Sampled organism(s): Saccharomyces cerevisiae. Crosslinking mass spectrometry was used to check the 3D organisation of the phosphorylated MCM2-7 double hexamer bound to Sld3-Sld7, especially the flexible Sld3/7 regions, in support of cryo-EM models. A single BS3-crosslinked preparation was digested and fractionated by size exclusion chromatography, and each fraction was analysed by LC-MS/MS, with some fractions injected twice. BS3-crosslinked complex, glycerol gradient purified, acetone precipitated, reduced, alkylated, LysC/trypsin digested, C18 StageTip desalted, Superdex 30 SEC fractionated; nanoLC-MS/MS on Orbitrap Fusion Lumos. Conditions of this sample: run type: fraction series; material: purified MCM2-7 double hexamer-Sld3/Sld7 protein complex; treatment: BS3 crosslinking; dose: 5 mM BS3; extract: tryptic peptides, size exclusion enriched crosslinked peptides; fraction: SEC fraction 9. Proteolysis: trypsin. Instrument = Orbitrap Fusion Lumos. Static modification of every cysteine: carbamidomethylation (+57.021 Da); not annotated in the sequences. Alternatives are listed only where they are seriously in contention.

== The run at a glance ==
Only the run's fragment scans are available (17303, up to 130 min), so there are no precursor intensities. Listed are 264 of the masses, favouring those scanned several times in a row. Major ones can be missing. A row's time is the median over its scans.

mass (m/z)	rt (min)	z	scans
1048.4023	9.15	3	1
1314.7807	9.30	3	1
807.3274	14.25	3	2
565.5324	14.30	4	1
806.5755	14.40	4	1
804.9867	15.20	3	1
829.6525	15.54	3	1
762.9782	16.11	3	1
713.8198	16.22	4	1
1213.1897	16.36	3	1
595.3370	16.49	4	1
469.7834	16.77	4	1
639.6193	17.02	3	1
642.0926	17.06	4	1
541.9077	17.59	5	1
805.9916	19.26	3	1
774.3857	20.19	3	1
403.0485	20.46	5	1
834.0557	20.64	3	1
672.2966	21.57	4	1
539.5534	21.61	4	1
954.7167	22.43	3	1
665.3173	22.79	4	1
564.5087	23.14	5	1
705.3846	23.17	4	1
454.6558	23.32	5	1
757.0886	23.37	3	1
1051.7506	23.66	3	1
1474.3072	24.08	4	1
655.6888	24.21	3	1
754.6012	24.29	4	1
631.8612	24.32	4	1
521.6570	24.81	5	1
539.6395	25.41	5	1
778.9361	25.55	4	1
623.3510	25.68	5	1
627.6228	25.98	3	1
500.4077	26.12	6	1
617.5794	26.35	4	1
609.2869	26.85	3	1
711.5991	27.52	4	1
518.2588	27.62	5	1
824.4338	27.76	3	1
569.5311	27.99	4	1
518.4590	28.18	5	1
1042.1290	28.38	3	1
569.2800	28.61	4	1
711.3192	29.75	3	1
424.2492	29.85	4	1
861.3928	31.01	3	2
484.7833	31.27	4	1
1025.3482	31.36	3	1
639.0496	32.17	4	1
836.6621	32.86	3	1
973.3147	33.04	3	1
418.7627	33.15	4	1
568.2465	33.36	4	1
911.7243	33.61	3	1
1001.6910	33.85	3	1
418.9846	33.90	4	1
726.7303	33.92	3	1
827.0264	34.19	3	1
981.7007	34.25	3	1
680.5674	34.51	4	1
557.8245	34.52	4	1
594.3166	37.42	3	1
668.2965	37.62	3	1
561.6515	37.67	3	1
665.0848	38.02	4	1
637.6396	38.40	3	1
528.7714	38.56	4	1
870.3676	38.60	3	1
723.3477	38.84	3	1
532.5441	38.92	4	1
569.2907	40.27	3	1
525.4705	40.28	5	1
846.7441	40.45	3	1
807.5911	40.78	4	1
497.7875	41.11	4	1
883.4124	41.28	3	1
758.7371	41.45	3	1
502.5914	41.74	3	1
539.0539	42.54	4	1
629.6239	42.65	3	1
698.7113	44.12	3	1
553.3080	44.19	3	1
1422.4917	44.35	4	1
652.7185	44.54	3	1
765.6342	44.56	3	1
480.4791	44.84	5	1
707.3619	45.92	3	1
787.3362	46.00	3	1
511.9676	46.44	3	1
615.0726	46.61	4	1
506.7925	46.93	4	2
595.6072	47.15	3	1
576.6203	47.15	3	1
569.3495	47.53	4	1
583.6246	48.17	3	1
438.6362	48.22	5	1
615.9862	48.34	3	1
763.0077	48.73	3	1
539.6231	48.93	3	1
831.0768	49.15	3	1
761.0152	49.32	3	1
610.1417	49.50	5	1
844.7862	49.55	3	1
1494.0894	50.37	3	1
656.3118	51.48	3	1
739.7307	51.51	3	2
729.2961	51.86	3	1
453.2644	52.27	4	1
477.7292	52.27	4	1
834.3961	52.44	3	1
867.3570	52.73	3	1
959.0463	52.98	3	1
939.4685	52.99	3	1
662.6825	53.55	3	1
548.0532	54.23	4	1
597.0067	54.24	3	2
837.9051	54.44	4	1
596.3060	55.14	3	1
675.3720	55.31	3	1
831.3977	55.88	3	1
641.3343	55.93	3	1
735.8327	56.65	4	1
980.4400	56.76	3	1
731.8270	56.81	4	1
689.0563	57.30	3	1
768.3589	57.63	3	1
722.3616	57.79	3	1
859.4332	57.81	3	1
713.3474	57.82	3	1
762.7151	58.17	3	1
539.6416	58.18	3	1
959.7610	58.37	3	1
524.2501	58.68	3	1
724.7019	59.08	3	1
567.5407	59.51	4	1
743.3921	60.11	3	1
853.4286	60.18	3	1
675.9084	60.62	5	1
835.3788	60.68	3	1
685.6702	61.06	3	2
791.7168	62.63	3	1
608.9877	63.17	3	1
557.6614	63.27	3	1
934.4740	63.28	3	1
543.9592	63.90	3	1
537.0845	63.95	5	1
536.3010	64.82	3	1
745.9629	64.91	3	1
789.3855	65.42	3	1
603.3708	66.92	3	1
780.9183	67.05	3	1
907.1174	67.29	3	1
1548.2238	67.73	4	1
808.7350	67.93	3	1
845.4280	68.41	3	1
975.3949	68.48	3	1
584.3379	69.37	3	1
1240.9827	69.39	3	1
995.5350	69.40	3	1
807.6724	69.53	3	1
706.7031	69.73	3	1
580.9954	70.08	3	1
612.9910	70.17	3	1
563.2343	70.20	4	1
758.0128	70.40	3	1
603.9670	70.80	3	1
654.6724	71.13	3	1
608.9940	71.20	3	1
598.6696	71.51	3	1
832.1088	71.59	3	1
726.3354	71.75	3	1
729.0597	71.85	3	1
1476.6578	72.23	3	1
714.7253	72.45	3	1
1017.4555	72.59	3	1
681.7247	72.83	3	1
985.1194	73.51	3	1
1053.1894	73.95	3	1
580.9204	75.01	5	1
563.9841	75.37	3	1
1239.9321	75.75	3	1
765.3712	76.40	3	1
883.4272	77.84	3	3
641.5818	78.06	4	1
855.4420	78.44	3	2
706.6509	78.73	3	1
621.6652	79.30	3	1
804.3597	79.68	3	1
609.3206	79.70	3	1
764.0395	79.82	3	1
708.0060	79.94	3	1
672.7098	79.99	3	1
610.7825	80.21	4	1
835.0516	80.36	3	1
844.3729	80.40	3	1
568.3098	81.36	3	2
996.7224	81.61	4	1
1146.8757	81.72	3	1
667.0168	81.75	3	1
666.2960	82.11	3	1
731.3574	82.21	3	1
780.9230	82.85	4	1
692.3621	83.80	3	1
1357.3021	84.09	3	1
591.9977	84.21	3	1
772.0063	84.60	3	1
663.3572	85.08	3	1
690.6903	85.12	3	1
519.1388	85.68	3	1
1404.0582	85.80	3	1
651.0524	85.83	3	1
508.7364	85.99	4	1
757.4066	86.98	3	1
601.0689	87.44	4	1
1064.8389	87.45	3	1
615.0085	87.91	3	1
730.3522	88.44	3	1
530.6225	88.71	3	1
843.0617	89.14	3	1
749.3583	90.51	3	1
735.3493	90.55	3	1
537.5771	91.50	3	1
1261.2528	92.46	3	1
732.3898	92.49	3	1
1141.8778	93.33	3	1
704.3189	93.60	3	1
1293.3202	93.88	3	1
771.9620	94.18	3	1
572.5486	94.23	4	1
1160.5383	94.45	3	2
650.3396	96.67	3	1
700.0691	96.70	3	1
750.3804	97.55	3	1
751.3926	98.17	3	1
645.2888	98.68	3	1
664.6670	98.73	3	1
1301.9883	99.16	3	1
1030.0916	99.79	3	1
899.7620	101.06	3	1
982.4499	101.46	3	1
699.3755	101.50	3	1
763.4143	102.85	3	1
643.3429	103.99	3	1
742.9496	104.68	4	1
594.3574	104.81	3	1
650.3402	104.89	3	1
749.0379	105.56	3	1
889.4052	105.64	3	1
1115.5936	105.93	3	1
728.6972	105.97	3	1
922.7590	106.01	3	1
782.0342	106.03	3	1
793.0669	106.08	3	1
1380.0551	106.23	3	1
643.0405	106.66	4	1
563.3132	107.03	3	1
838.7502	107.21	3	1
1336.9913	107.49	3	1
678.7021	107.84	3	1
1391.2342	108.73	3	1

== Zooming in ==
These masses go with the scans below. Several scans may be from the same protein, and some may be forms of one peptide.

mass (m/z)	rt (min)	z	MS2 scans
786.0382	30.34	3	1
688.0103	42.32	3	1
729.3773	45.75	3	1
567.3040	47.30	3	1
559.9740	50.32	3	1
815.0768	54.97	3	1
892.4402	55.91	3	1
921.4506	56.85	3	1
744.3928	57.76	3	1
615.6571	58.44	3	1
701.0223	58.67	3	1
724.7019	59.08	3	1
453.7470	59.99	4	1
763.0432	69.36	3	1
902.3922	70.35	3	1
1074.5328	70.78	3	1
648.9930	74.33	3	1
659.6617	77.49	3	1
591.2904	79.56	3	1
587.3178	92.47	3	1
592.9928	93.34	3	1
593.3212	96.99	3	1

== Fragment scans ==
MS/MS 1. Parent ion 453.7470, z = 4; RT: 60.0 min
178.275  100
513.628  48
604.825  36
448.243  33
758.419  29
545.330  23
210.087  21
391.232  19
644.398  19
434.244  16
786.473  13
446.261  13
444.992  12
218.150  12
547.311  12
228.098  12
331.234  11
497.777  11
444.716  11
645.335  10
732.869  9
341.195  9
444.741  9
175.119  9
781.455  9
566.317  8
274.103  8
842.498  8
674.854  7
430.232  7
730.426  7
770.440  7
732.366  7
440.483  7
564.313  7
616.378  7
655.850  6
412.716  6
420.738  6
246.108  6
Suggested sequence: DGTPIRDYIHVVDLAK - 99%
Source protein: Bifunctional protein GAL10 (GAL10, P04397)
Identified fragments:
178.275  100 <?>
513.628  48 <y13 3+>
604.825  36 <?>
448.243  33 <?>
758.419  29 <PIRDYI internal>
545.330  23 <y5>
210.087  21 <?>
391.232  19 <y7 2+>
644.398  19 <y6>
434.244  16 <?>
786.473  13 <?>
446.261  13 <y4>
444.992  12 <?>
218.150  12 <y2>
547.311  12 <y14 3+>
228.098  12 <?>
331.234  11 <y3>
497.777  11 <?>
444.716  11 <?>
645.335  10 <PIRDY internal>
732.869  9 <b13-H2O 2+ isotope>
341.195  9 <?>
444.741  9 <?>
175.119  9 <?>
781.455  9 <y7>
566.317  8 <y15 3+>
274.103  8 <b3>
842.498  8 <?>
674.854  7 <b12-H2O 2+>
430.232  7 <?>
730.426  7 <?>
770.440  7 <?>
732.366  7 <b13-H2O 2+>
440.483  7 <?>
564.313  7 <?>
616.378  7 <?>
655.850  6 <?>
412.716  6 <?>
420.738  6 <?>
246.108  6 <a3>

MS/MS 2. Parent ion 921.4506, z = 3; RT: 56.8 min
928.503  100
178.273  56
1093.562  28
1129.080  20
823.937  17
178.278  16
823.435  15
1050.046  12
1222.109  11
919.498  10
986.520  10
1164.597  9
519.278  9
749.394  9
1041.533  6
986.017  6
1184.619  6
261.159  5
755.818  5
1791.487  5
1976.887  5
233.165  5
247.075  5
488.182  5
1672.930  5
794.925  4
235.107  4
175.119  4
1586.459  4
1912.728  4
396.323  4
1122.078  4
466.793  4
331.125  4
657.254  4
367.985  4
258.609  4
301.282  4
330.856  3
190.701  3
Suggested sequence: STMDAASQDPIGGLNQASGTSLSEIRR - 90%
Source protein: Minichromosome maintenance protein 5 (MCM5, P29496)
Identified fragments:
928.503  100 <y18 2+>
178.273  56 <?>
1093.562  28 <y21 2+>
1129.080  20 <y22 2+>
823.937  17 <y16 2+ isotope>
178.278  16 <?>
823.435  15 <y16 2+>
1050.046  12 <y20 2+>
1222.109  11 <y24 2+>
919.498  10 <y18-H2O 2+>
986.520  10 <y19 2+ isotope>
1164.597  9 <y23 2+>
519.278  9 <?>
749.394  9 <?>
1041.533  6 <y20-NH3 2+>
986.017  6 <y19 2+>
1184.619  6 <?>
261.159  5 <?>
755.818  5 <?>
1791.487  5 <?>
1976.887  5 <?>
233.165  5 <?>
247.075  5 <MD internal>
488.182  5 <b5-H2O>
1672.930  5 <?>
794.925  4 <y15 2+>
235.107  4 <?>
175.119  4 <y1>
1586.459  4 <?>
1912.728  4 <?>
396.323  4 <?>
1122.078  4 <?>
466.793  4 <?>
331.125  4 <SQD internal>
657.254  4 <?>
367.985  4 <?>
258.609  4 <?>
301.282  4 <?>
330.856  3 <?>
190.701  3 <?>

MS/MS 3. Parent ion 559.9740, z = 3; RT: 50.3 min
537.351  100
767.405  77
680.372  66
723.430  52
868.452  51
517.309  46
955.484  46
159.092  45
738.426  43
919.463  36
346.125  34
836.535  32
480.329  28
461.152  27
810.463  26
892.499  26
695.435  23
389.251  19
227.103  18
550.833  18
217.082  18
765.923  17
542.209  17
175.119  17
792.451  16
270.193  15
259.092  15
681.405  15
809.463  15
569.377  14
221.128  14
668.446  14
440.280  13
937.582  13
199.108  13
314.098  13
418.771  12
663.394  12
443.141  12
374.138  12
Suggested sequence: RLPIGWSTSYQTLR - 99%
Source protein: Minichromosome maintenance protein 5 (MCM5, P29496)
Identified fragments:
537.351  100 <b5>
767.405  77 <y6>
680.372  66 <y5>
723.430  52 <b6>
868.452  51 <y7>
517.309  46 <y4>
955.484  46 <y8>
159.092  45 <immonium W>
738.426  43 <?>
919.463  36 <?>
346.125  34 <?>
836.535  32 <?>
480.329  28 <b4>
461.152  27 <?>
810.463  26 <b7>
892.499  26 <?>
695.435  23 <a6>
389.251  19 <y3>
227.103  18 <?>
550.833  18 <?>
217.082  18 <?>
765.923  17 <?>
542.209  17 <?>
175.119  17 <y1>
792.451  16 <b7-H2O>
270.193  15 <b2>
259.092  15 <?>
681.405  15 <?>
809.463  15 <?>
569.377  14 <?>
221.128  14 <?>
668.446  14 <?>
440.280  13 <?>
937.582  13 <?>
199.108  13 <?>
314.098  13 <?>
418.771  12 <?>
663.394  12 <?>
443.141  12 <?>
374.138  12 <?>

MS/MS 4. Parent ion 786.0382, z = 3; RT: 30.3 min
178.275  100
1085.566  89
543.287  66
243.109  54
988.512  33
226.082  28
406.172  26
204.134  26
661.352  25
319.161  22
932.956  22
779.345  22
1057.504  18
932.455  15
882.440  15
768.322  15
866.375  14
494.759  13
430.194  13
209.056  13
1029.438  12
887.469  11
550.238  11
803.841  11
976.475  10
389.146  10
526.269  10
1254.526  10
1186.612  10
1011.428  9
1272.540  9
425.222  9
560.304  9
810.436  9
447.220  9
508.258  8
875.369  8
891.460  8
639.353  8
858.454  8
Suggested sequence: NQYSPNSHNQTPPMVTIQN[Deamidated]GK - 99%
Source protein: Cell division control protein 7 (CDC7, P06243)
Identified fragments:
178.275  100 <?>
1085.566  89 <y10>
543.287  66 <y10 2+>
243.109  54 <b2>
988.512  33 <y9>
226.082  28 <b2-NH3>
406.172  26 <b3>
204.134  26 <y2>
661.352  25 <y6>
319.161  22 <y3>
932.956  22 <y17 2+ isotope>
779.345  22 <?>
1057.504  18 <y19 2+>
932.455  15 <y17 2+>
882.440  15 <?>
768.322  15 <?>
866.375  14 <?>
494.759  13 <y9 2+>
430.194  13 <y4-NH3>
209.056  13 <?>
1029.438  12 <?>
887.469  11 <?>
550.238  11 <PNSHN internal>
803.841  11 <?>
976.475  10 <?>
389.146  10 <b3-NH3>
526.269  10 <PPMVT internal>
1254.526  10 <?>
1186.612  10 <y11>
1011.428  9 <?>
1272.540  9 <?>
425.222  9 <PPMV internal>
560.304  9 <y5>
810.436  9 <?>
447.220  9 <y4>
508.258  8 <?>
875.369  8 <?>
891.460  8 <y8>
639.353  8 <PPMVTI internal>
858.454  8 <?>

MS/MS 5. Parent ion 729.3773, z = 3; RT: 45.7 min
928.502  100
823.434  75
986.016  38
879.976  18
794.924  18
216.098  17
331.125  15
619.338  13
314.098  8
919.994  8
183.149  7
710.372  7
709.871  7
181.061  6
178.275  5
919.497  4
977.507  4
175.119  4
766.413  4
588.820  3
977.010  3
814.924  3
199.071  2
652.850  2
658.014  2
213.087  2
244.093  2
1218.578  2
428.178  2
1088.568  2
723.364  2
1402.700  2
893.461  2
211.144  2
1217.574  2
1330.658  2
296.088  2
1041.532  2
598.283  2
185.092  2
Against scan 2, the neutral mass is about 576.22 Da lighter. The peaks in common include scan 2's y1, y15 2+, y16 2+, y18 2+ and y19 2+.
Suggested sequence: SQDPIGGLNQASGTSLSEIRR - 99%
Source protein: Minichromosome maintenance protein 5 (MCM5, P29496)
Identified fragments:
928.502  100 <y18 2+>
823.434  75 <y16 2+>
986.016  38 <y19 2+>
879.976  18 <y17 2+>
794.924  18 <y15 2+>
216.098  17 <b2>
331.125  15 <b3>
619.338  13 <y18 3+>
314.098  8 <b3-NH3>
919.994  8 <y18-NH3 2+>
183.149  7 <PI-CO internal>
710.372  7 <y13 2+ isotope>
709.871  7 <y13 2+>
181.061  6 <?>
178.275  5 <?>
919.497  4 <y18-H2O 2+>
977.507  4 <y19-NH3 2+>
175.119  4 <y1>
766.413  4 <y14 2+>
588.820  3 <y11 2+>
977.010  3 <y19-H2O 2+>
814.924  3 <y16-NH3 2+>
199.071  2 <b2-NH3>
652.850  2 <y12 2+>
658.014  2 <?>
213.087  2 <DP internal>
244.093  2 <QD internal>
1218.578  2 <?>
428.178  2 <b4>
1088.568  2 <y10-NH3>
723.364  2 <?>
1402.700  2 <?>
893.461  2 <?>
211.144  2 <PI internal>
1217.574  2 <?>
1330.658  2 <?>
296.088  2 <?>
1041.532  2 <y20-NH3 2+>
598.283  2 <b6>
185.092  2 <DP-CO internal>

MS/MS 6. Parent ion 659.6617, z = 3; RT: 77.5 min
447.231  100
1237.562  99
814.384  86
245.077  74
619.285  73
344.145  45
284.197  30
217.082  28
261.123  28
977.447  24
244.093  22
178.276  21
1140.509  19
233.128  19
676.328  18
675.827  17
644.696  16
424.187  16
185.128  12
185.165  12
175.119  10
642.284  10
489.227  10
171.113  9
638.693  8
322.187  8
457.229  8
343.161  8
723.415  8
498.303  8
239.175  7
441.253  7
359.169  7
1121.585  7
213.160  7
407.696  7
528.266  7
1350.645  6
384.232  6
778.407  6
Suggested sequence: DQ[Deamidated]VIAVLPYYPHEEFR - 98%
Source protein: Cell division control protein 7 (CDC7, P06243)
Identified fragments:
447.231  100 <?>
1237.562  99 <y9>
814.384  86 <y6>
245.077  74 <b2>
619.285  73 <y9 2+>
344.145  45 <b3>
284.197  30 <VIA internal>
217.082  28 <a2>
261.123  28 <PY internal>
977.447  24 <y7>
244.093  22 <?>
178.276  21 <?>
1140.509  19 <y8>
233.128  19 <PY-CO internal>
676.328  18 <y10 2+ isotope>
675.827  17 <y10 2+>
644.696  16 <?>
424.187  16 <PYY internal>
185.128  12 <IA internal>
185.165  12 <VI-CO internal>
175.119  10 <y1>
642.284  10 <?>
489.227  10 <y7 2+>
171.113  9 <AV internal>
638.693  8 <?>
322.187  8 <y2>
457.229  8 <b4>
343.161  8 <?>
723.415  8 <?>
498.303  8 <?>
239.175  7 <?>
441.253  7 <?>
359.169  7 <y5 2+>
1121.585  7 <?>
213.160  7 <VI internal>
407.696  7 <y6 2+>
528.266  7 <b5>
1350.645  6 <y10>
384.232  6 <?>
778.407  6 <?>

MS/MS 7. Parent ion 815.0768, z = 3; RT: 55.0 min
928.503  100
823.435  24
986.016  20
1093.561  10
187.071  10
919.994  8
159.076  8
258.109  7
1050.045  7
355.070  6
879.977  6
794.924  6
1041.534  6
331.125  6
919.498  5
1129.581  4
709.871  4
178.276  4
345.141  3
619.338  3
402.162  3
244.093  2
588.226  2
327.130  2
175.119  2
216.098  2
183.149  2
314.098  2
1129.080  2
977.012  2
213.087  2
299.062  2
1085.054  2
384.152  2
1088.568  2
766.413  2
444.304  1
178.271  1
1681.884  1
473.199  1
Relative to scan 5, the neutral mass is about 257.10 Da heavier. Shared peaks include scan 5's y1, y13 2+, y14 2+, y15 2+, y16 2+, y17 2+, y18 2+ and y19 2+. Shifted by that mass: scan 5's b2 to 473.199 (b5 here), b3 to 588.226 (b6 here).
Suggested sequence: DAASQDPIGGLNQASGTSLSEIRR - 99%
Source protein: Minichromosome maintenance protein 5 (MCM5, P29496)
Identified fragments:
928.503  100 <y18 2+>
823.435  24 <y16 2+>
986.016  20 <y19 2+>
1093.561  10 <y21 2+>
187.071  10 <b2>
919.994  8 <y18-NH3 2+>
159.076  8 <a2>
258.109  7 <b3>
1050.045  7 <y20 2+>
355.070  6 <?>
879.977  6 <y17 2+>
794.924  6 <y15 2+>
1041.534  6 <y20-NH3 2+>
331.125  6 <SQD internal>
919.498  5 <y18-H2O 2+>
1129.581  4 <y22 2+ isotope>
709.871  4 <y13 2+>
178.276  4 <?>
345.141  3 <b4>
619.338  3 <?>
402.162  3 <ASQD internal>
244.093  2 <QD internal>
588.226  2 <b6>
327.130  2 <b4-H2O>
175.119  2 <y1>
216.098  2 <SQ internal>
183.149  2 <?>
314.098  2 <?>
1129.080  2 <y22 2+>
977.012  2 <y19-H2O 2+>
213.087  2 <DP internal>
299.062  2 <?>
1085.054  2 <y21-NH3 2+>
384.152  2 <?>
1088.568  2 <y10-NH3>
766.413  2 <y14 2+>
444.304  1 <y3>
178.271  1 <?>
1681.884  1 <?>
473.199  1 <b5>

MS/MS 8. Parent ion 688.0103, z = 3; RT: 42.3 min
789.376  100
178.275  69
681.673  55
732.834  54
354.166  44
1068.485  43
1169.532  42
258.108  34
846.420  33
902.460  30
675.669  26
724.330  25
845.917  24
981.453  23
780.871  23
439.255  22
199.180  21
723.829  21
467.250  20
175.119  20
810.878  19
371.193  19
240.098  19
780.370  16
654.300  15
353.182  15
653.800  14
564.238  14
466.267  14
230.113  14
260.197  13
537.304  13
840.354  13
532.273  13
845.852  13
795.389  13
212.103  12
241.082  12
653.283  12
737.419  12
Suggested sequence: QELIIGTHTSGEEENYLK picked at isotope +1 - 99%
Source protein: Histone acetyltransferase type B subunit 2 (HAT2, P39984)
Identified fragments:
789.376  100 <y14 2+>
178.275  69 <?>
681.673  55 <prec-H2O 3+>
732.834  54 <y13 2+>
354.166  44 <b3-NH3>
1068.485  43 <y9>
1169.532  42 <y10>
258.108  34 <b2>
846.420  33 <y15 2+ isotope>
902.460  30 <y16 2+>
675.669  26 <?>
724.330  25 <y13-H2O 2+ isotope>
845.917  24 <y15 2+>
981.453  23 <y8>
780.871  23 <y14-H2O 2+ isotope>
439.255  22 <?>
199.180  21 <?>
723.829  21 <y13-H2O 2+>
467.250  20 <b4-NH3>
175.119  20 <?>
810.878  19 <b15-H2O 2+>
371.193  19 <b3>
240.098  19 <b2-H2O>
780.370  16 <y14-H2O 2+>
654.300  15 <y11 2+ isotope>
353.182  15 <b3-H2O>
653.800  14 <y11 2+>
564.238  14 <?>
466.267  14 <b4-H2O>
230.113  14 <a2>
260.197  13 <y2>
537.304  13 <y4>
840.354  13 <?>
532.273  13 <b10-NH3 2+>
845.852  13 <?>
795.389  13 <y6>
212.103  12 <?>
241.082  12 <b2-NH3>
653.283  12 <?>
737.419  12 <b7-H2O>

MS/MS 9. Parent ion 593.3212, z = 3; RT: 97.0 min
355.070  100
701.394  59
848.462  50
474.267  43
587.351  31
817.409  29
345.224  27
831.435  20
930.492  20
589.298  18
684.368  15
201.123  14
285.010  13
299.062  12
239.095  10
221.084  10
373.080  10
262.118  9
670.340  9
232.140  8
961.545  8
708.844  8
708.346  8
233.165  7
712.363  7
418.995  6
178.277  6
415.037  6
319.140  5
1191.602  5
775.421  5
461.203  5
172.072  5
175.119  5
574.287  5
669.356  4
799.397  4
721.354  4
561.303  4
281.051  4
Suggested sequence: DIKPTN[Deamidated]FLFNLELGR - 95%
Source protein: Cell division control protein 7 (CDC7, P06243)
Identified fragments:
355.070  100 <?>
701.394  59 <y6>
848.462  50 <y7>
474.267  43 <y4>
587.351  31 <y5>
817.409  29 <b7>
345.224  27 <y3>
831.435  20 <y7-NH3>
930.492  20 <b8>
589.298  18 <?>
684.368  15 <y6-NH3>
201.123  14 <a2>
285.010  13 <?>
299.062  12 <?>
239.095  10 <?>
221.084  10 <?>
373.080  10 <?>
262.118  9 <FN internal>
670.340  9 <b6>
232.140  8 <y2>
961.545  8 <y8>
708.844  8 <?>
708.346  8 <?>
233.165  7 <?>
712.363  7 <?>
418.995  6 <?>
178.277  6 <?>
415.037  6 <?>
319.140  5 <?>
1191.602  5 <b10>
775.421  5 <y13 2+>
461.203  5 <PTN[Deamidated]F internal>
172.072  5 <?>
175.119  5 <y1>
574.287  5 <PTN[Deamidated]FL internal>
669.356  4 <?>
799.397  4 <b7-H2O>
721.354  4 <PTN[Deamidated]FLF internal>
561.303  4 <?>
281.051  4 <?>

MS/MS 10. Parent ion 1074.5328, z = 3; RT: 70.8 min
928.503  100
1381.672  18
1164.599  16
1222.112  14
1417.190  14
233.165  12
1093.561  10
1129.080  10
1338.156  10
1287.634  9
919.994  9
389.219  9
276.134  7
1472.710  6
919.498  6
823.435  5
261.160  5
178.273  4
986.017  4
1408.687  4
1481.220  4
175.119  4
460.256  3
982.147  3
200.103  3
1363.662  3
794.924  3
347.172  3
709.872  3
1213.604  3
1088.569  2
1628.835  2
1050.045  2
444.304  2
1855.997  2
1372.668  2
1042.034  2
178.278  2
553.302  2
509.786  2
Against scan 2, the neutral mass is about 459.25 Da heavier. Shared peaks include scan 2's y16 2+, y18 2+, y19 2+, y20 2+, y21 2+, y22 2+, y23 2+ and y24 2+.
Suggested sequence: LFQASTMDAASQDPIGGLNQASGTSLSEIRR - 99%
Source protein: Minichromosome maintenance protein 5 (MCM5, P29496)
Identified fragments:
928.503  100 <y18 2+>
1381.672  18 <y27 2+>
1164.599  16 <y23 2+>
1222.112  14 <y24 2+>
1417.190  14 <y28 2+>
233.165  12 <a2>
1093.561  10 <y21 2+>
1129.080  10 <y22 2+>
1338.156  10 <y26 2+>
1287.634  9 <y25 2+>
919.994  9 <y18-NH3 2+>
389.219  9 <b3>
276.134  7 <FQ internal>
1472.710  6 <y29-NH3 2+>
919.498  6 <y18-H2O 2+>
823.435  5 <y16 2+>
261.160  5 <b2>
178.273  4 <?>
986.017  4 <y19 2+>
1408.687  4 <y28-NH3 2+>
1481.220  4 <y29 2+>
175.119  4 <y1>
460.256  3 <b4>
982.147  3 <?>
200.103  3 <QA internal>
1363.662  3 <?>
794.924  3 <y15 2+>
347.172  3 <FQA internal>
709.872  3 <y13 2+>
1213.604  3 <y24-NH3 2+>
1088.569  2 <y10-NH3>
1628.835  2 <y16-NH3>
1050.045  2 <y20 2+>
444.304  2 <y3>
1855.997  2 <y18>
1372.668  2 <y27-H2O 2+>
1042.034  2 <?>
178.278  2 <?>
553.302  2 <y10 2+>
509.786  2 <y9 2+>

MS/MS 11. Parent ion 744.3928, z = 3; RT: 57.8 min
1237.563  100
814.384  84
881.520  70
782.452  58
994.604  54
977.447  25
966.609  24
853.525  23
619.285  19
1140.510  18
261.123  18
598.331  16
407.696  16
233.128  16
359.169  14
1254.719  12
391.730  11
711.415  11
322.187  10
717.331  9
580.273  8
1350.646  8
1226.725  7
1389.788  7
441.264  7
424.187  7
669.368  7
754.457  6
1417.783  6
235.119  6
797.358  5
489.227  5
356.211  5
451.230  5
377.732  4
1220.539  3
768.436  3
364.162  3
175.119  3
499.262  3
Compared with scan 6, this peptide measures about 254.19 Da heavier. Shared peaks include that scan's y6, y6 2+, y7, y7 2+, y8, y9, y9 2+ and y10. Moved by the same mass: scan 6's b2 to 499.262 (b4 here), b3 to 598.331 (b5 here), b4 to 711.415 (b6 here), b5 to 782.452 (b7 here).
Suggested sequence: VRDQVIAVLPYYPHEEFR - 99%
Source protein: Cell division control protein 7 (CDC7, P06243)
Identified fragments:
1237.563  100 <y9>
814.384  84 <y6>
881.520  70 <b8>
782.452  58 <b7>
994.604  54 <b9>
977.447  25 <y7>
966.609  24 <a9>
853.525  23 <a8>
619.285  19 <y9 2+>
1140.510  18 <y8>
261.123  18 <PY internal>
598.331  16 <b5>
407.696  16 <y6 2+>
233.128  16 <PY-CO internal>
359.169  14 <y5 2+>
1254.719  12 <b11>
391.730  11 <b7 2+>
711.415  11 <b6>
322.187  10 <y2>
717.331  9 <y5>
580.273  8 <y4>
1350.646  8 <y10>
1226.725  7 <a11>
1389.788  7 <a12>
441.264  7 <b8 2+>
424.187  7 <PYY internal>
669.368  7 <?>
754.457  6 <a7>
1417.783  6 <b12>
235.119  6 <PH internal>
797.358  5 <y6-NH3>
489.227  5 <y7 2+>
356.211  5 <b6 2+>
451.230  5 <y3>
377.732  4 <?>
1220.539  3 <y9-NH3>
768.436  3 <?>
364.162  3 <PHE internal>
175.119  3 <y1>
499.262  3 <b4>

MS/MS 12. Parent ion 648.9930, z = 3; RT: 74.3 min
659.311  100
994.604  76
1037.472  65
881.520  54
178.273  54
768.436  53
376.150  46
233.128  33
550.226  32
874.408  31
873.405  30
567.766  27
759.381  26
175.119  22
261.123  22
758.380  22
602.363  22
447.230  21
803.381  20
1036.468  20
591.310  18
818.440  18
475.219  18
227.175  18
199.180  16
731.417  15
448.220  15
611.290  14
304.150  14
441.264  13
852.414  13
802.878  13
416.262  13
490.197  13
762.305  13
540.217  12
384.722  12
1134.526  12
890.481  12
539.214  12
Suggested sequence: CAALHGLGFEASGLIWDK - 60%; else something unlisted - 40%
Source protein: Cell division control protein 7 (CDC7, P06243), if the peptide is right
Identified fragments:
659.311  100 <?>
994.604  76 <?>
1037.472  65 <?>
881.520  54 <?>
178.273  54 <?>
768.436  53 <?>
376.150  46 <?>
233.128  33 <?>
550.226  32 <?>
874.408  31 <?>
873.405  30 <?>
567.766  27 <?>
759.381  26 <?>
175.119  22 <?>
261.123  22 <?>
758.380  22 <?>
602.363  22 <?>
447.230  21 <?>
803.381  20 <?>
1036.468  20 <?>
591.310  18 <?>
818.440  18 <y7>
475.219  18 <?>
227.175  18 <?>
199.180  16 <?>
731.417  15 <y6>
448.220  15 <y3>
611.290  14 <?>
304.150  14 <?>
441.264  13 <?>
852.414  13 <?>
802.878  13 <?>
416.262  13 <?>
490.197  13 <?>
762.305  13 <?>
540.217  12 <?>
384.722  12 <?>
1134.526  12 <?>
890.481  12 <?>
539.214  12 <?>

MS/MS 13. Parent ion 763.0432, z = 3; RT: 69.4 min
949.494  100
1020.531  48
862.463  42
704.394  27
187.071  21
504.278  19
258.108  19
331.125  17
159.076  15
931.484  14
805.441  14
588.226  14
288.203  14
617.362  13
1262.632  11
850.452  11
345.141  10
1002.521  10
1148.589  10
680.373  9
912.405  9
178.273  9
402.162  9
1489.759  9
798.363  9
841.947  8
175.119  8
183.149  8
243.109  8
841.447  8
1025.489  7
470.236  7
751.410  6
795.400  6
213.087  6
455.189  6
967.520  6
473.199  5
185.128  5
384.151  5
Against scan 7, this peptide measures about 156.10 Da lighter. Recurring here: that scan's b2, b3, b4, b5, b6 and y1. Moved by the same mass, divided by the ion's charge: that scan's y3 to 288.203 (y2 here), y18 2+ to 850.452 (y17 2+ here).
Suggested sequence: DAASQDPIGGLNQASGTSLSEIR - 99%
Source protein: Minichromosome maintenance protein 5 (MCM5, P29496)
Identified fragments:
949.494  100 <y9>
1020.531  48 <y10>
862.463  42 <y8>
704.394  27 <y6>
187.071  21 <b2>
504.278  19 <y4>
258.108  19 <b3>
331.125  17 <SQD internal>
159.076  15 <a2>
931.484  14 <y9-H2O>
805.441  14 <y7>
588.226  14 <b6>
288.203  14 <y2>
617.362  13 <y5>
1262.632  11 <y12>
850.452  11 <y17 2+>
345.141  10 <b4>
1002.521  10 <y10-H2O>
1148.589  10 <y11>
680.373  9 <?>
912.405  9 <b10>
178.273  9 <?>
402.162  9 <ASQD internal>
1489.759  9 <y15>
798.363  9 <b8>
841.947  8 <y17-NH3 2+>
175.119  8 <y1>
183.149  8 <?>
243.109  8 <NQ internal>
841.447  8 <y17-H2O 2+>
1025.489  7 <b11>
470.236  7 <?>
751.410  6 <?>
795.400  6 <?>
213.087  6 <DP internal>
455.189  6 <b5-H2O>
967.520  6 <?>
473.199  5 <b5>
185.128  5 <?>
384.151  5 <?>

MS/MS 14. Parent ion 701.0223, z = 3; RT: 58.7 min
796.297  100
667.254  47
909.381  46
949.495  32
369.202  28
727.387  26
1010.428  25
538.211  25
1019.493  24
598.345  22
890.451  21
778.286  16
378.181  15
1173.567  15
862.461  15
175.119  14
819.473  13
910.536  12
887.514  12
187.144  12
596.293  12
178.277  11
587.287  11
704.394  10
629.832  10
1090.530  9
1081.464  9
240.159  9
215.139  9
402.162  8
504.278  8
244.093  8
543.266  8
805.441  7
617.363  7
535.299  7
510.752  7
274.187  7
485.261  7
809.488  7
Compared with scan 13, the neutral mass is about 186.06 Da lighter. Recurring here: that scan's y1, y4, y5, y6, y7, y8 and y9. Moved by the same mass: scan 13's b6 to 402.162 (b4 here).
Suggested sequence: ASQDPIGGLNQASGTSLSEIR - 90%
Source protein: Minichromosome maintenance protein 5 (MCM5, P29496)
Identified fragments:
796.297  100 <?>
667.254  47 <?>
909.381  46 <?>
949.495  32 <y9>
369.202  28 <?>
727.387  26 <?>
1010.428  25 <?>
538.211  25 <?>
1019.493  24 <?>
598.345  22 <?>
890.451  21 <?>
778.286  16 <?>
378.181  15 <?>
1173.567  15 <?>
862.461  15 <y8>
175.119  14 <y1>
819.473  13 <?>
910.536  12 <?>
887.514  12 <?>
187.144  12 <?>
596.293  12 <?>
178.277  11 <?>
587.287  11 <?>
704.394  10 <y6>
629.832  10 <?>
1090.530  9 <?>
1081.464  9 <?>
240.159  9 <?>
215.139  9 <?>
402.162  8 <b4>
504.278  8 <y4>
244.093  8 <?>
543.266  8 <?>
805.441  7 <y7>
617.363  7 <y5>
535.299  7 <?>
510.752  7 <?>
274.187  7 <?>
485.261  7 <?>
809.488  7 <?>

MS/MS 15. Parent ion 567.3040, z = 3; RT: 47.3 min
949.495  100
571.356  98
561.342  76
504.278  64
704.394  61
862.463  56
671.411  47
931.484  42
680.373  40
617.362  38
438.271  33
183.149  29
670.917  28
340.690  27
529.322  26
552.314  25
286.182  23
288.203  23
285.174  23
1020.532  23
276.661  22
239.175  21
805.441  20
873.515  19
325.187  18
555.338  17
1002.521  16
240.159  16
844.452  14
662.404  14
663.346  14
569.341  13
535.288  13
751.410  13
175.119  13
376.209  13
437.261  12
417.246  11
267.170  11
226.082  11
Compared with scan 14, this peptide measures about 401.15 Da lighter. Shared peaks include scan 14's y1, y4, y5, y6, y7, y8 and y9.
Suggested sequence: PIGGLNQASGTSLSEIR - 99%
Source protein: Minichromosome maintenance protein 5 (MCM5, P29496)
Identified fragments:
949.495  100 <y9>
571.356  98 <?>
561.342  76 <?>
504.278  64 <y4>
704.394  61 <y6>
862.463  56 <y8>
671.411  47 <?>
931.484  42 <y9-H2O>
680.373  40 <b7>
617.362  38 <y5>
438.271  33 <b5>
183.149  29 <a2>
670.917  28 <?>
340.690  27 <?>
529.322  26 <?>
552.314  25 <b6>
286.182  23 <?>
288.203  23 <y2>
285.174  23 <?>
1020.532  23 <y10>
276.661  22 <?>
239.175  21 <?>
805.441  20 <y7>
873.515  19 <?>
325.187  18 <b4>
555.338  17 <?>
1002.521  16 <y10-H2O>
240.159  16 <?>
844.452  14 <y8-H2O>
662.404  14 <?>
663.346  14 <b7-NH3>
569.341  13 <?>
535.288  13 <b6-NH3>
751.410  13 <b8>
175.119  13 <y1>
376.209  13 <?>
437.261  12 <?>
417.246  11 <y3>
267.170  11 <?>
226.082  11 <?>

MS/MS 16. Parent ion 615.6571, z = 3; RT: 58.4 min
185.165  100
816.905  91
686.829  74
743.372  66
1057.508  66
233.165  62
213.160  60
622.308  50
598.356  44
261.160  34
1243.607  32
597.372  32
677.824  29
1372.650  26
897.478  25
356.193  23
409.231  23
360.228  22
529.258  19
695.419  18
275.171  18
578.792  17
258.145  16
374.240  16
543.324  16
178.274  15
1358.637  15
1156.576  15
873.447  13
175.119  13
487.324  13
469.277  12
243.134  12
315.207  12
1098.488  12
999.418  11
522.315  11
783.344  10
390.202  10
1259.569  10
Suggested sequence: VLFLESVCSDHALVQK - 99%
Source protein: 6-phosphofructo-2-kinase 1 (PFK26, P40433)
Identified fragments:
185.165  100 <a2>
816.905  91 <y14 2+>
686.829  74 <y12 2+>
743.372  66 <y13 2+>
1057.508  66 <y9>
233.165  62 <LF-CO internal>
213.160  60 <b2>
622.308  50 <y11 2+>
598.356  44 <?>
261.160  34 <LF internal>
1243.607  32 <y11>
597.372  32 <?>
677.824  29 <y12-H2O 2+>
1372.650  26 <y12>
897.478  25 <y8>
356.193  23 <?>
409.231  23 <?>
360.228  22 <b3>
529.258  19 <y9 2+>
695.419  18 <y6>
275.171  18 <y2>
578.792  17 <y10 2+>
258.145  16 <y2-NH3>
374.240  16 <y3>
543.324  16 <?>
178.274  15 <?>
1358.637  15 <b12>
1156.576  15 <y10>
873.447  13 <y15 2+>
175.119  13 <?>
487.324  13 <y4>
469.277  12 <?>
243.134  12 <LE internal>
315.207  12 <?>
1098.488  12 <?>
999.418  11 <?>
522.315  11 <?>
783.344  10 <?>
390.202  10 <FLE internal>
1259.569  10 <?>

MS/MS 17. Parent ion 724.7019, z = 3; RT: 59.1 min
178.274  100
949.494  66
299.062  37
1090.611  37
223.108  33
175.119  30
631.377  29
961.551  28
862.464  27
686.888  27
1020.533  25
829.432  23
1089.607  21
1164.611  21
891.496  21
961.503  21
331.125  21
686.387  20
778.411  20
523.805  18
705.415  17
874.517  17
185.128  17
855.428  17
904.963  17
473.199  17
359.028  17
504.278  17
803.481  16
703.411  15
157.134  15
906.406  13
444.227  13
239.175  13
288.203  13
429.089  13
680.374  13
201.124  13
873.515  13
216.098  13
Relative to scan 14, the neutral mass is about 71.04 Da heavier. Shared peaks include that scan's y1, y4, y8 and y9. Moved by the same mass: scan 14's b4 to 473.199 (b5 here).
Suggested sequence: AASQDPIGGLNQASGTSLSEIR - 90%
Source protein: Minichromosome maintenance protein 5 (MCM5, P29496)
Identified fragments:
178.274  100 <?>
949.494  66 <y9>
299.062  37 <?>
1090.611  37 <?>
223.108  33 <?>
175.119  30 <y1>
631.377  29 <?>
961.551  28 <?>
862.464  27 <y8>
686.888  27 <?>
1020.533  25 <y10>
829.432  23 <?>
1089.607  21 <?>
1164.611  21 <?>
891.496  21 <?>
961.503  21 <?>
331.125  21 <SQD internal>
686.387  20 <y6-H2O>
778.411  20 <?>
523.805  18 <?>
705.415  17 <?>
874.517  17 <?>
185.128  17 <?>
855.428  17 <?>
904.963  17 <?>
473.199  17 <b5>
359.028  17 <?>
504.278  17 <y4>
803.481  16 <?>
703.411  15 <?>
157.134  15 <?>
906.406  13 <?>
444.227  13 <?>
239.175  13 <?>
288.203  13 <y2>
429.089  13 <?>
680.374  13 <?>
201.124  13 <?>
873.515  13 <?>
216.098  13 <ASG internal>

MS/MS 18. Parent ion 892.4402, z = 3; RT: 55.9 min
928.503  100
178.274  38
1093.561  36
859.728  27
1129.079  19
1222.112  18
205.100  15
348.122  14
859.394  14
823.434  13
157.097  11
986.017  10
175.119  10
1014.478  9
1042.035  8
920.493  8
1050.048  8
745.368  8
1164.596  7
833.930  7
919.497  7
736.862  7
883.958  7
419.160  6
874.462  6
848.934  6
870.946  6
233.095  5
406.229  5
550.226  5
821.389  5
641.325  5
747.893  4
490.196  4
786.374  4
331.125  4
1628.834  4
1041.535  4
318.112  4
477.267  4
Compared with scan 2, this peptide measures about 87.03 Da lighter. Recurring here: that scan's y16 2+, y18 2+, y19 2+, y20 2+, y21 2+, y22 2+, y23 2+ and y24 2+.
Suggested sequence: TMDAASQDPIGGLNQASGTSLSEIRR - 90%
Source protein: Minichromosome maintenance protein 5 (MCM5, P29496)
Identified fragments:
928.503  100 <y18 2+>
178.274  38 <?>
1093.561  36 <y21 2+>
859.728  27 <?>
1129.079  19 <y22 2+>
1222.112  18 <y24 2+>
205.100  15 <a2>
348.122  14 <b3>
859.394  14 <?>
823.434  13 <y16 2+>
157.097  11 <?>
986.017  10 <y19 2+>
175.119  10 <y1>
1014.478  9 <?>
1042.035  8 <y20-NH3 2+ isotope>
920.493  8 <?>
1050.048  8 <y20 2+>
745.368  8 <?>
1164.596  7 <y23 2+>
833.930  7 <?>
919.497  7 <y18-H2O 2+>
736.862  7 <?>
883.958  7 <?>
419.160  6 <b4>
874.462  6 <?>
848.934  6 <?>
870.946  6 <?>
233.095  5 <b2>
406.229  5 <?>
550.226  5 <?>
821.389  5 <?>
641.325  5 <?>
747.893  4 <?>
490.196  4 <b5>
786.374  4 <?>
331.125  4 <SQD internal>
1628.834  4 <y16-NH3>
1041.535  4 <y20-NH3 2+>
318.112  4 <MDA internal>
477.267  4 <?>

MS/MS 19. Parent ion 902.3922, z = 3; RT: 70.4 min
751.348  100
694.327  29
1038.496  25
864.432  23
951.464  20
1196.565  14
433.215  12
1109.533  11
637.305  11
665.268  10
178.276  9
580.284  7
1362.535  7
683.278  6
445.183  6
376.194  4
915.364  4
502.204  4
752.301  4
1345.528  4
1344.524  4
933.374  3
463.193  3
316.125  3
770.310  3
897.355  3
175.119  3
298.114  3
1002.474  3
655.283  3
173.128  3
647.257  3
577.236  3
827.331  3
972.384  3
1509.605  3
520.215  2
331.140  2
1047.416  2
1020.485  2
Suggested sequence: GGGGSFGYSYGGGSGGGFSASSLGGGFGGGSR - 99%
Identified fragments:
751.348  100 <y9>
694.327  29 <y8>
1038.496  25 <y12>
864.432  23 <y10>
951.464  20 <y11>
1196.565  14 <y14>
433.215  12 <y5>
1109.533  11 <y13>
637.305  11 <y7>
665.268  10 <b8-H2O>
178.276  9 <?>
580.284  7 <y6>
1362.535  7 <b17>
683.278  6 <b8>
445.183  6 <b6-H2O>
376.194  4 <y4>
915.364  4 <b10-H2O>
502.204  4 <b7-H2O>
752.301  4 <b9-H2O>
1345.528  4 <b17-H2O isotope>
1344.524  4 <b17-H2O>
933.374  3 <b10>
463.193  3 <b6>
316.125  3 <b5>
770.310  3 <b9>
897.355  3 <?>
175.119  3 <y1>
298.114  3 <b5-H2O>
1002.474  3 <?>
655.283  3 <a8>
173.128  3 <?>
647.257  3 <?>
577.236  3 <?>
827.331  3 <?>
972.384  3 <b11-H2O>
1509.605  3 <b18>
520.215  2 <b7>
331.140  2 <?>
1047.416  2 <b12>
1020.485  2 <y12-H2O>

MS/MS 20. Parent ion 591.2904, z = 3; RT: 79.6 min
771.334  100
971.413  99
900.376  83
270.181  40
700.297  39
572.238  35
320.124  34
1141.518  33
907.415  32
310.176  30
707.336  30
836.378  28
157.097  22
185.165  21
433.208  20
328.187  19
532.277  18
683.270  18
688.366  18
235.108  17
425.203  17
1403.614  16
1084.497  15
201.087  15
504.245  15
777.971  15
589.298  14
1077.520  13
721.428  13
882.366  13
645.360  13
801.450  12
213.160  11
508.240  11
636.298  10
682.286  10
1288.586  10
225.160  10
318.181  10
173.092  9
Suggested sequence: GVLVDFGLAEAQM[Oxidation]DYK - 99%
Source protein: Cell division control protein 7 (CDC7, P06243)
Identified fragments:
771.334  100 <y6>
971.413  99 <y8>
900.376  83 <y7>
270.181  40 <b3>
700.297  39 <y5>
572.238  35 <y4>
320.124  34 <DFG internal>
1141.518  33 <y10>
907.415  32 <y8-CH4SO>
310.176  30 <y2>
707.336  30 <y6-CH4SO>
836.378  28 <y7-CH4SO>
157.097  22 <b2>
185.165  21 <VL-CO internal>
433.208  20 <DFGL internal>
328.187  19 <LVD internal>
532.277  18 <?>
683.270  18 <y5-NH3>
688.366  18 <b7>
235.108  17 <?>
425.203  17 <y3>
1403.614  16 <y12>
1084.497  15 <y9>
201.087  15 <AE internal>
504.245  15 <?>
777.971  15 <?>
589.298  14 <?>
1077.520  13 <y10-CH4SO>
721.428  13 <?>
882.366  13 <y7-H2O>
645.360  13 <?>
801.450  12 <b8>
213.160  11 <VL internal>
508.240  11 <y4-CH4SO>
636.298  10 <y5-CH4SO>
682.286  10 <y5-H2O>
1288.586  10 <y11>
225.160  10 <?>
318.181  10 <FGL internal>
173.092  9 <AE-CO internal>

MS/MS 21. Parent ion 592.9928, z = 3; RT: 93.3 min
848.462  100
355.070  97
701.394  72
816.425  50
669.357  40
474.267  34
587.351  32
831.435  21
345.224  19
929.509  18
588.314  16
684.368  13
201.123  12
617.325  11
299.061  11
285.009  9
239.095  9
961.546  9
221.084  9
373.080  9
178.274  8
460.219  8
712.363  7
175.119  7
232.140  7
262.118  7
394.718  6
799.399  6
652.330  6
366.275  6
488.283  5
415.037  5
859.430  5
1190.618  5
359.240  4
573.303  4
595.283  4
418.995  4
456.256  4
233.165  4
Against scan 9, this peptide measures about 0.99 Da lighter. Recurring here: scan 9's y1, y2, y3, y4, y5, y6, y7 and y8. Moved by the same mass: that scan's b6 to 669.357, b7 to 816.425, b8 to 929.509, b10 to 1190.618.
Suggested sequence: DIKPTNFLFNLELGR - 99%
Source protein: Cell division control protein 7 (CDC7, P06243)
Identified fragments:
848.462  100 <y7>
355.070  97 <?>
701.394  72 <y6>
816.425  50 <b7>
669.357  40 <b6>
474.267  34 <y4>
587.351  32 <y5>
831.435  21 <y7-NH3>
345.224  19 <y3>
929.509  18 <b8>
588.314  16 <?>
684.368  13 <y6-NH3>
201.123  12 <a2>
617.325  11 <?>
299.061  11 <?>
285.009  9 <?>
239.095  9 <?>
961.546  9 <y8>
221.084  9 <?>
373.080  9 <?>
178.274  8 <?>
460.219  8 <PTNF internal>
712.363  7 <?>
175.119  7 <y1>
232.140  7 <y2>
262.118  7 <NF internal>
394.718  6 <?>
799.399  6 <b7-NH3>
652.330  6 <b6-NH3>
366.275  6 <?>
488.283  5 <LFNL internal>
415.037  5 <?>
859.430  5 <?>
1190.618  5 <b10>
359.240  4 <?>
573.303  4 <PTNFL internal>
595.283  4 <?>
418.995  4 <?>
456.256  4 <y4-H2O>
233.165  4 <?>

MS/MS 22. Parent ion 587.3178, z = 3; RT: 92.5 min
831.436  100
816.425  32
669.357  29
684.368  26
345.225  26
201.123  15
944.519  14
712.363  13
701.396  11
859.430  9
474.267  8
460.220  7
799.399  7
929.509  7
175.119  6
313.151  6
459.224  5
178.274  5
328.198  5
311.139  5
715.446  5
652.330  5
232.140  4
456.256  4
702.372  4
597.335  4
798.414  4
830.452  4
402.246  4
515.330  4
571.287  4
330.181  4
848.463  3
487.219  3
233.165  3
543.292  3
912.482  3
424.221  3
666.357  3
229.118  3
Compared with scan 21, this peptide measures about 17.02 Da lighter. Shared peaks include that scan's b6, b7, b8, y1, y2, y3 and y4. Shifted by that mass: that scan's y6 to 684.368, y7 to 831.436, y8 to 944.519.
Suggested sequence: DIKPTNFLFN[Ammonia-loss]LELGR - 70%; else something unlisted - 30%
Source protein: Cell division control protein 7 (CDC7, P06243), if the peptide is right
Identified fragments:
831.436  100 <y7>
816.425  32 <b7>
669.357  29 <b6>
684.368  26 <y6>
345.225  26 <y3>
201.123  15 <a2>
944.519  14 <y8>
712.363  13 <?>
701.396  11 <?>
859.430  9 <?>
474.267  8 <y4>
460.220  7 <PTNF internal>
799.399  7 <b7-NH3>
929.509  7 <b8>
175.119  6 <y1>
313.151  6 <PTN internal>
459.224  5 <?>
178.274  5 <?>
328.198  5 <y3-NH3>
311.139  5 <?>
715.446  5 <?>
652.330  5 <b6-NH3>
232.140  4 <y2>
456.256  4 <y4-H2O>
702.372  4 <y12 2+>
597.335  4 <?>
798.414  4 <b7-H2O>
830.452  4 <?>
402.246  4 <?>
515.330  4 <?>
571.287  4 <?>
330.181  4 <?>
848.463  3 <?>
487.219  3 <FN[Ammonia-loss]LE internal>
233.165  3 <?>
543.292  3 <?>
912.482  3 <b8-NH3>
424.221  3 <?>
666.357  3 <y6-H2O>
229.118  3 <b2>

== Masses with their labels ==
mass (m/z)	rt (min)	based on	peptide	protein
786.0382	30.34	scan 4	NQYSPNSHNQTPPMVTIQN[Deamidated]GK	CDC7
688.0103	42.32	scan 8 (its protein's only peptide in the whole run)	QELIIGTHTSGEEENYLK picked at isotope +1	HAT2 (rests on one peptide)
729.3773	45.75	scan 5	SQDPIGGLNQASGTSLSEIRR	MCM5
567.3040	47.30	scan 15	PIGGLNQASGTSLSEIR	MCM5
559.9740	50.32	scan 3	RLPIGWSTSYQTLR	MCM5
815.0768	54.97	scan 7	DAASQDPIGGLNQASGTSLSEIRR	MCM5
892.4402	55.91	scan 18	TMDAASQDPIGGLNQASGTSLSEIRR	MCM5
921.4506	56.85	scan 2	STMDAASQDPIGGLNQASGTSLSEIRR	MCM5
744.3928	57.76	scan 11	VRDQVIAVLPYYPHEEFR	CDC7
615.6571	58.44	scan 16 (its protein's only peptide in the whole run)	VLFLESVCSDHALVQK	PFK26 (rests on one peptide)
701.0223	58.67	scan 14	ASQDPIGGLNQASGTSLSEIR	MCM5
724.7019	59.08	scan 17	AASQDPIGGLNQASGTSLSEIR	MCM5
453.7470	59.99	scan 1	DGTPIRDYIHVVDLAK	GAL10
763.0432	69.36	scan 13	DAASQDPIGGLNQASGTSLSEIR	MCM5
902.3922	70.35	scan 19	GGGGSFGYSYGGGSGGGFSASSLGGGFGGGSR	-
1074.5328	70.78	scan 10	LFQASTMDAASQDPIGGLNQASGTSLSEIRR	MCM5
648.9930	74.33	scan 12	CAALHGLGFEASGLIWDK (uncertain)	CDC7, if the peptide is right
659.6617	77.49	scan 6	DQ[Deamidated]VIAVLPYYPHEEFR	CDC7
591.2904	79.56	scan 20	GVLVDFGLAEAQM[Oxidation]DYK	CDC7
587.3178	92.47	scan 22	DIKPTNFLFN[Ammonia-loss]LELGR (uncertain)	CDC7, if the peptide is right
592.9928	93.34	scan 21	DIKPTNFLFNLELGR	CDC7
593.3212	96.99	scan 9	DIKPTN[Deamidated]FLFNLELGR	CDC7

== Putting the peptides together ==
- Scans 2, 3, 5, 7, 10, 13, 14, 15, 17 and 18: 10 peptides of Minichromosome maintenance protein 5 (MCM5, P29496). These scans cover residues 683-713 and 721-734 of its 775 residues.
- Scans 4, 6, 9, 11, 20 and 21: 5 peptides of Cell division control protein 7 (CDC7, P06243). These scans cover residues 112-129, 163-193 and 229-249 of its 507 residues. Scans 12 and 22 may belong here too.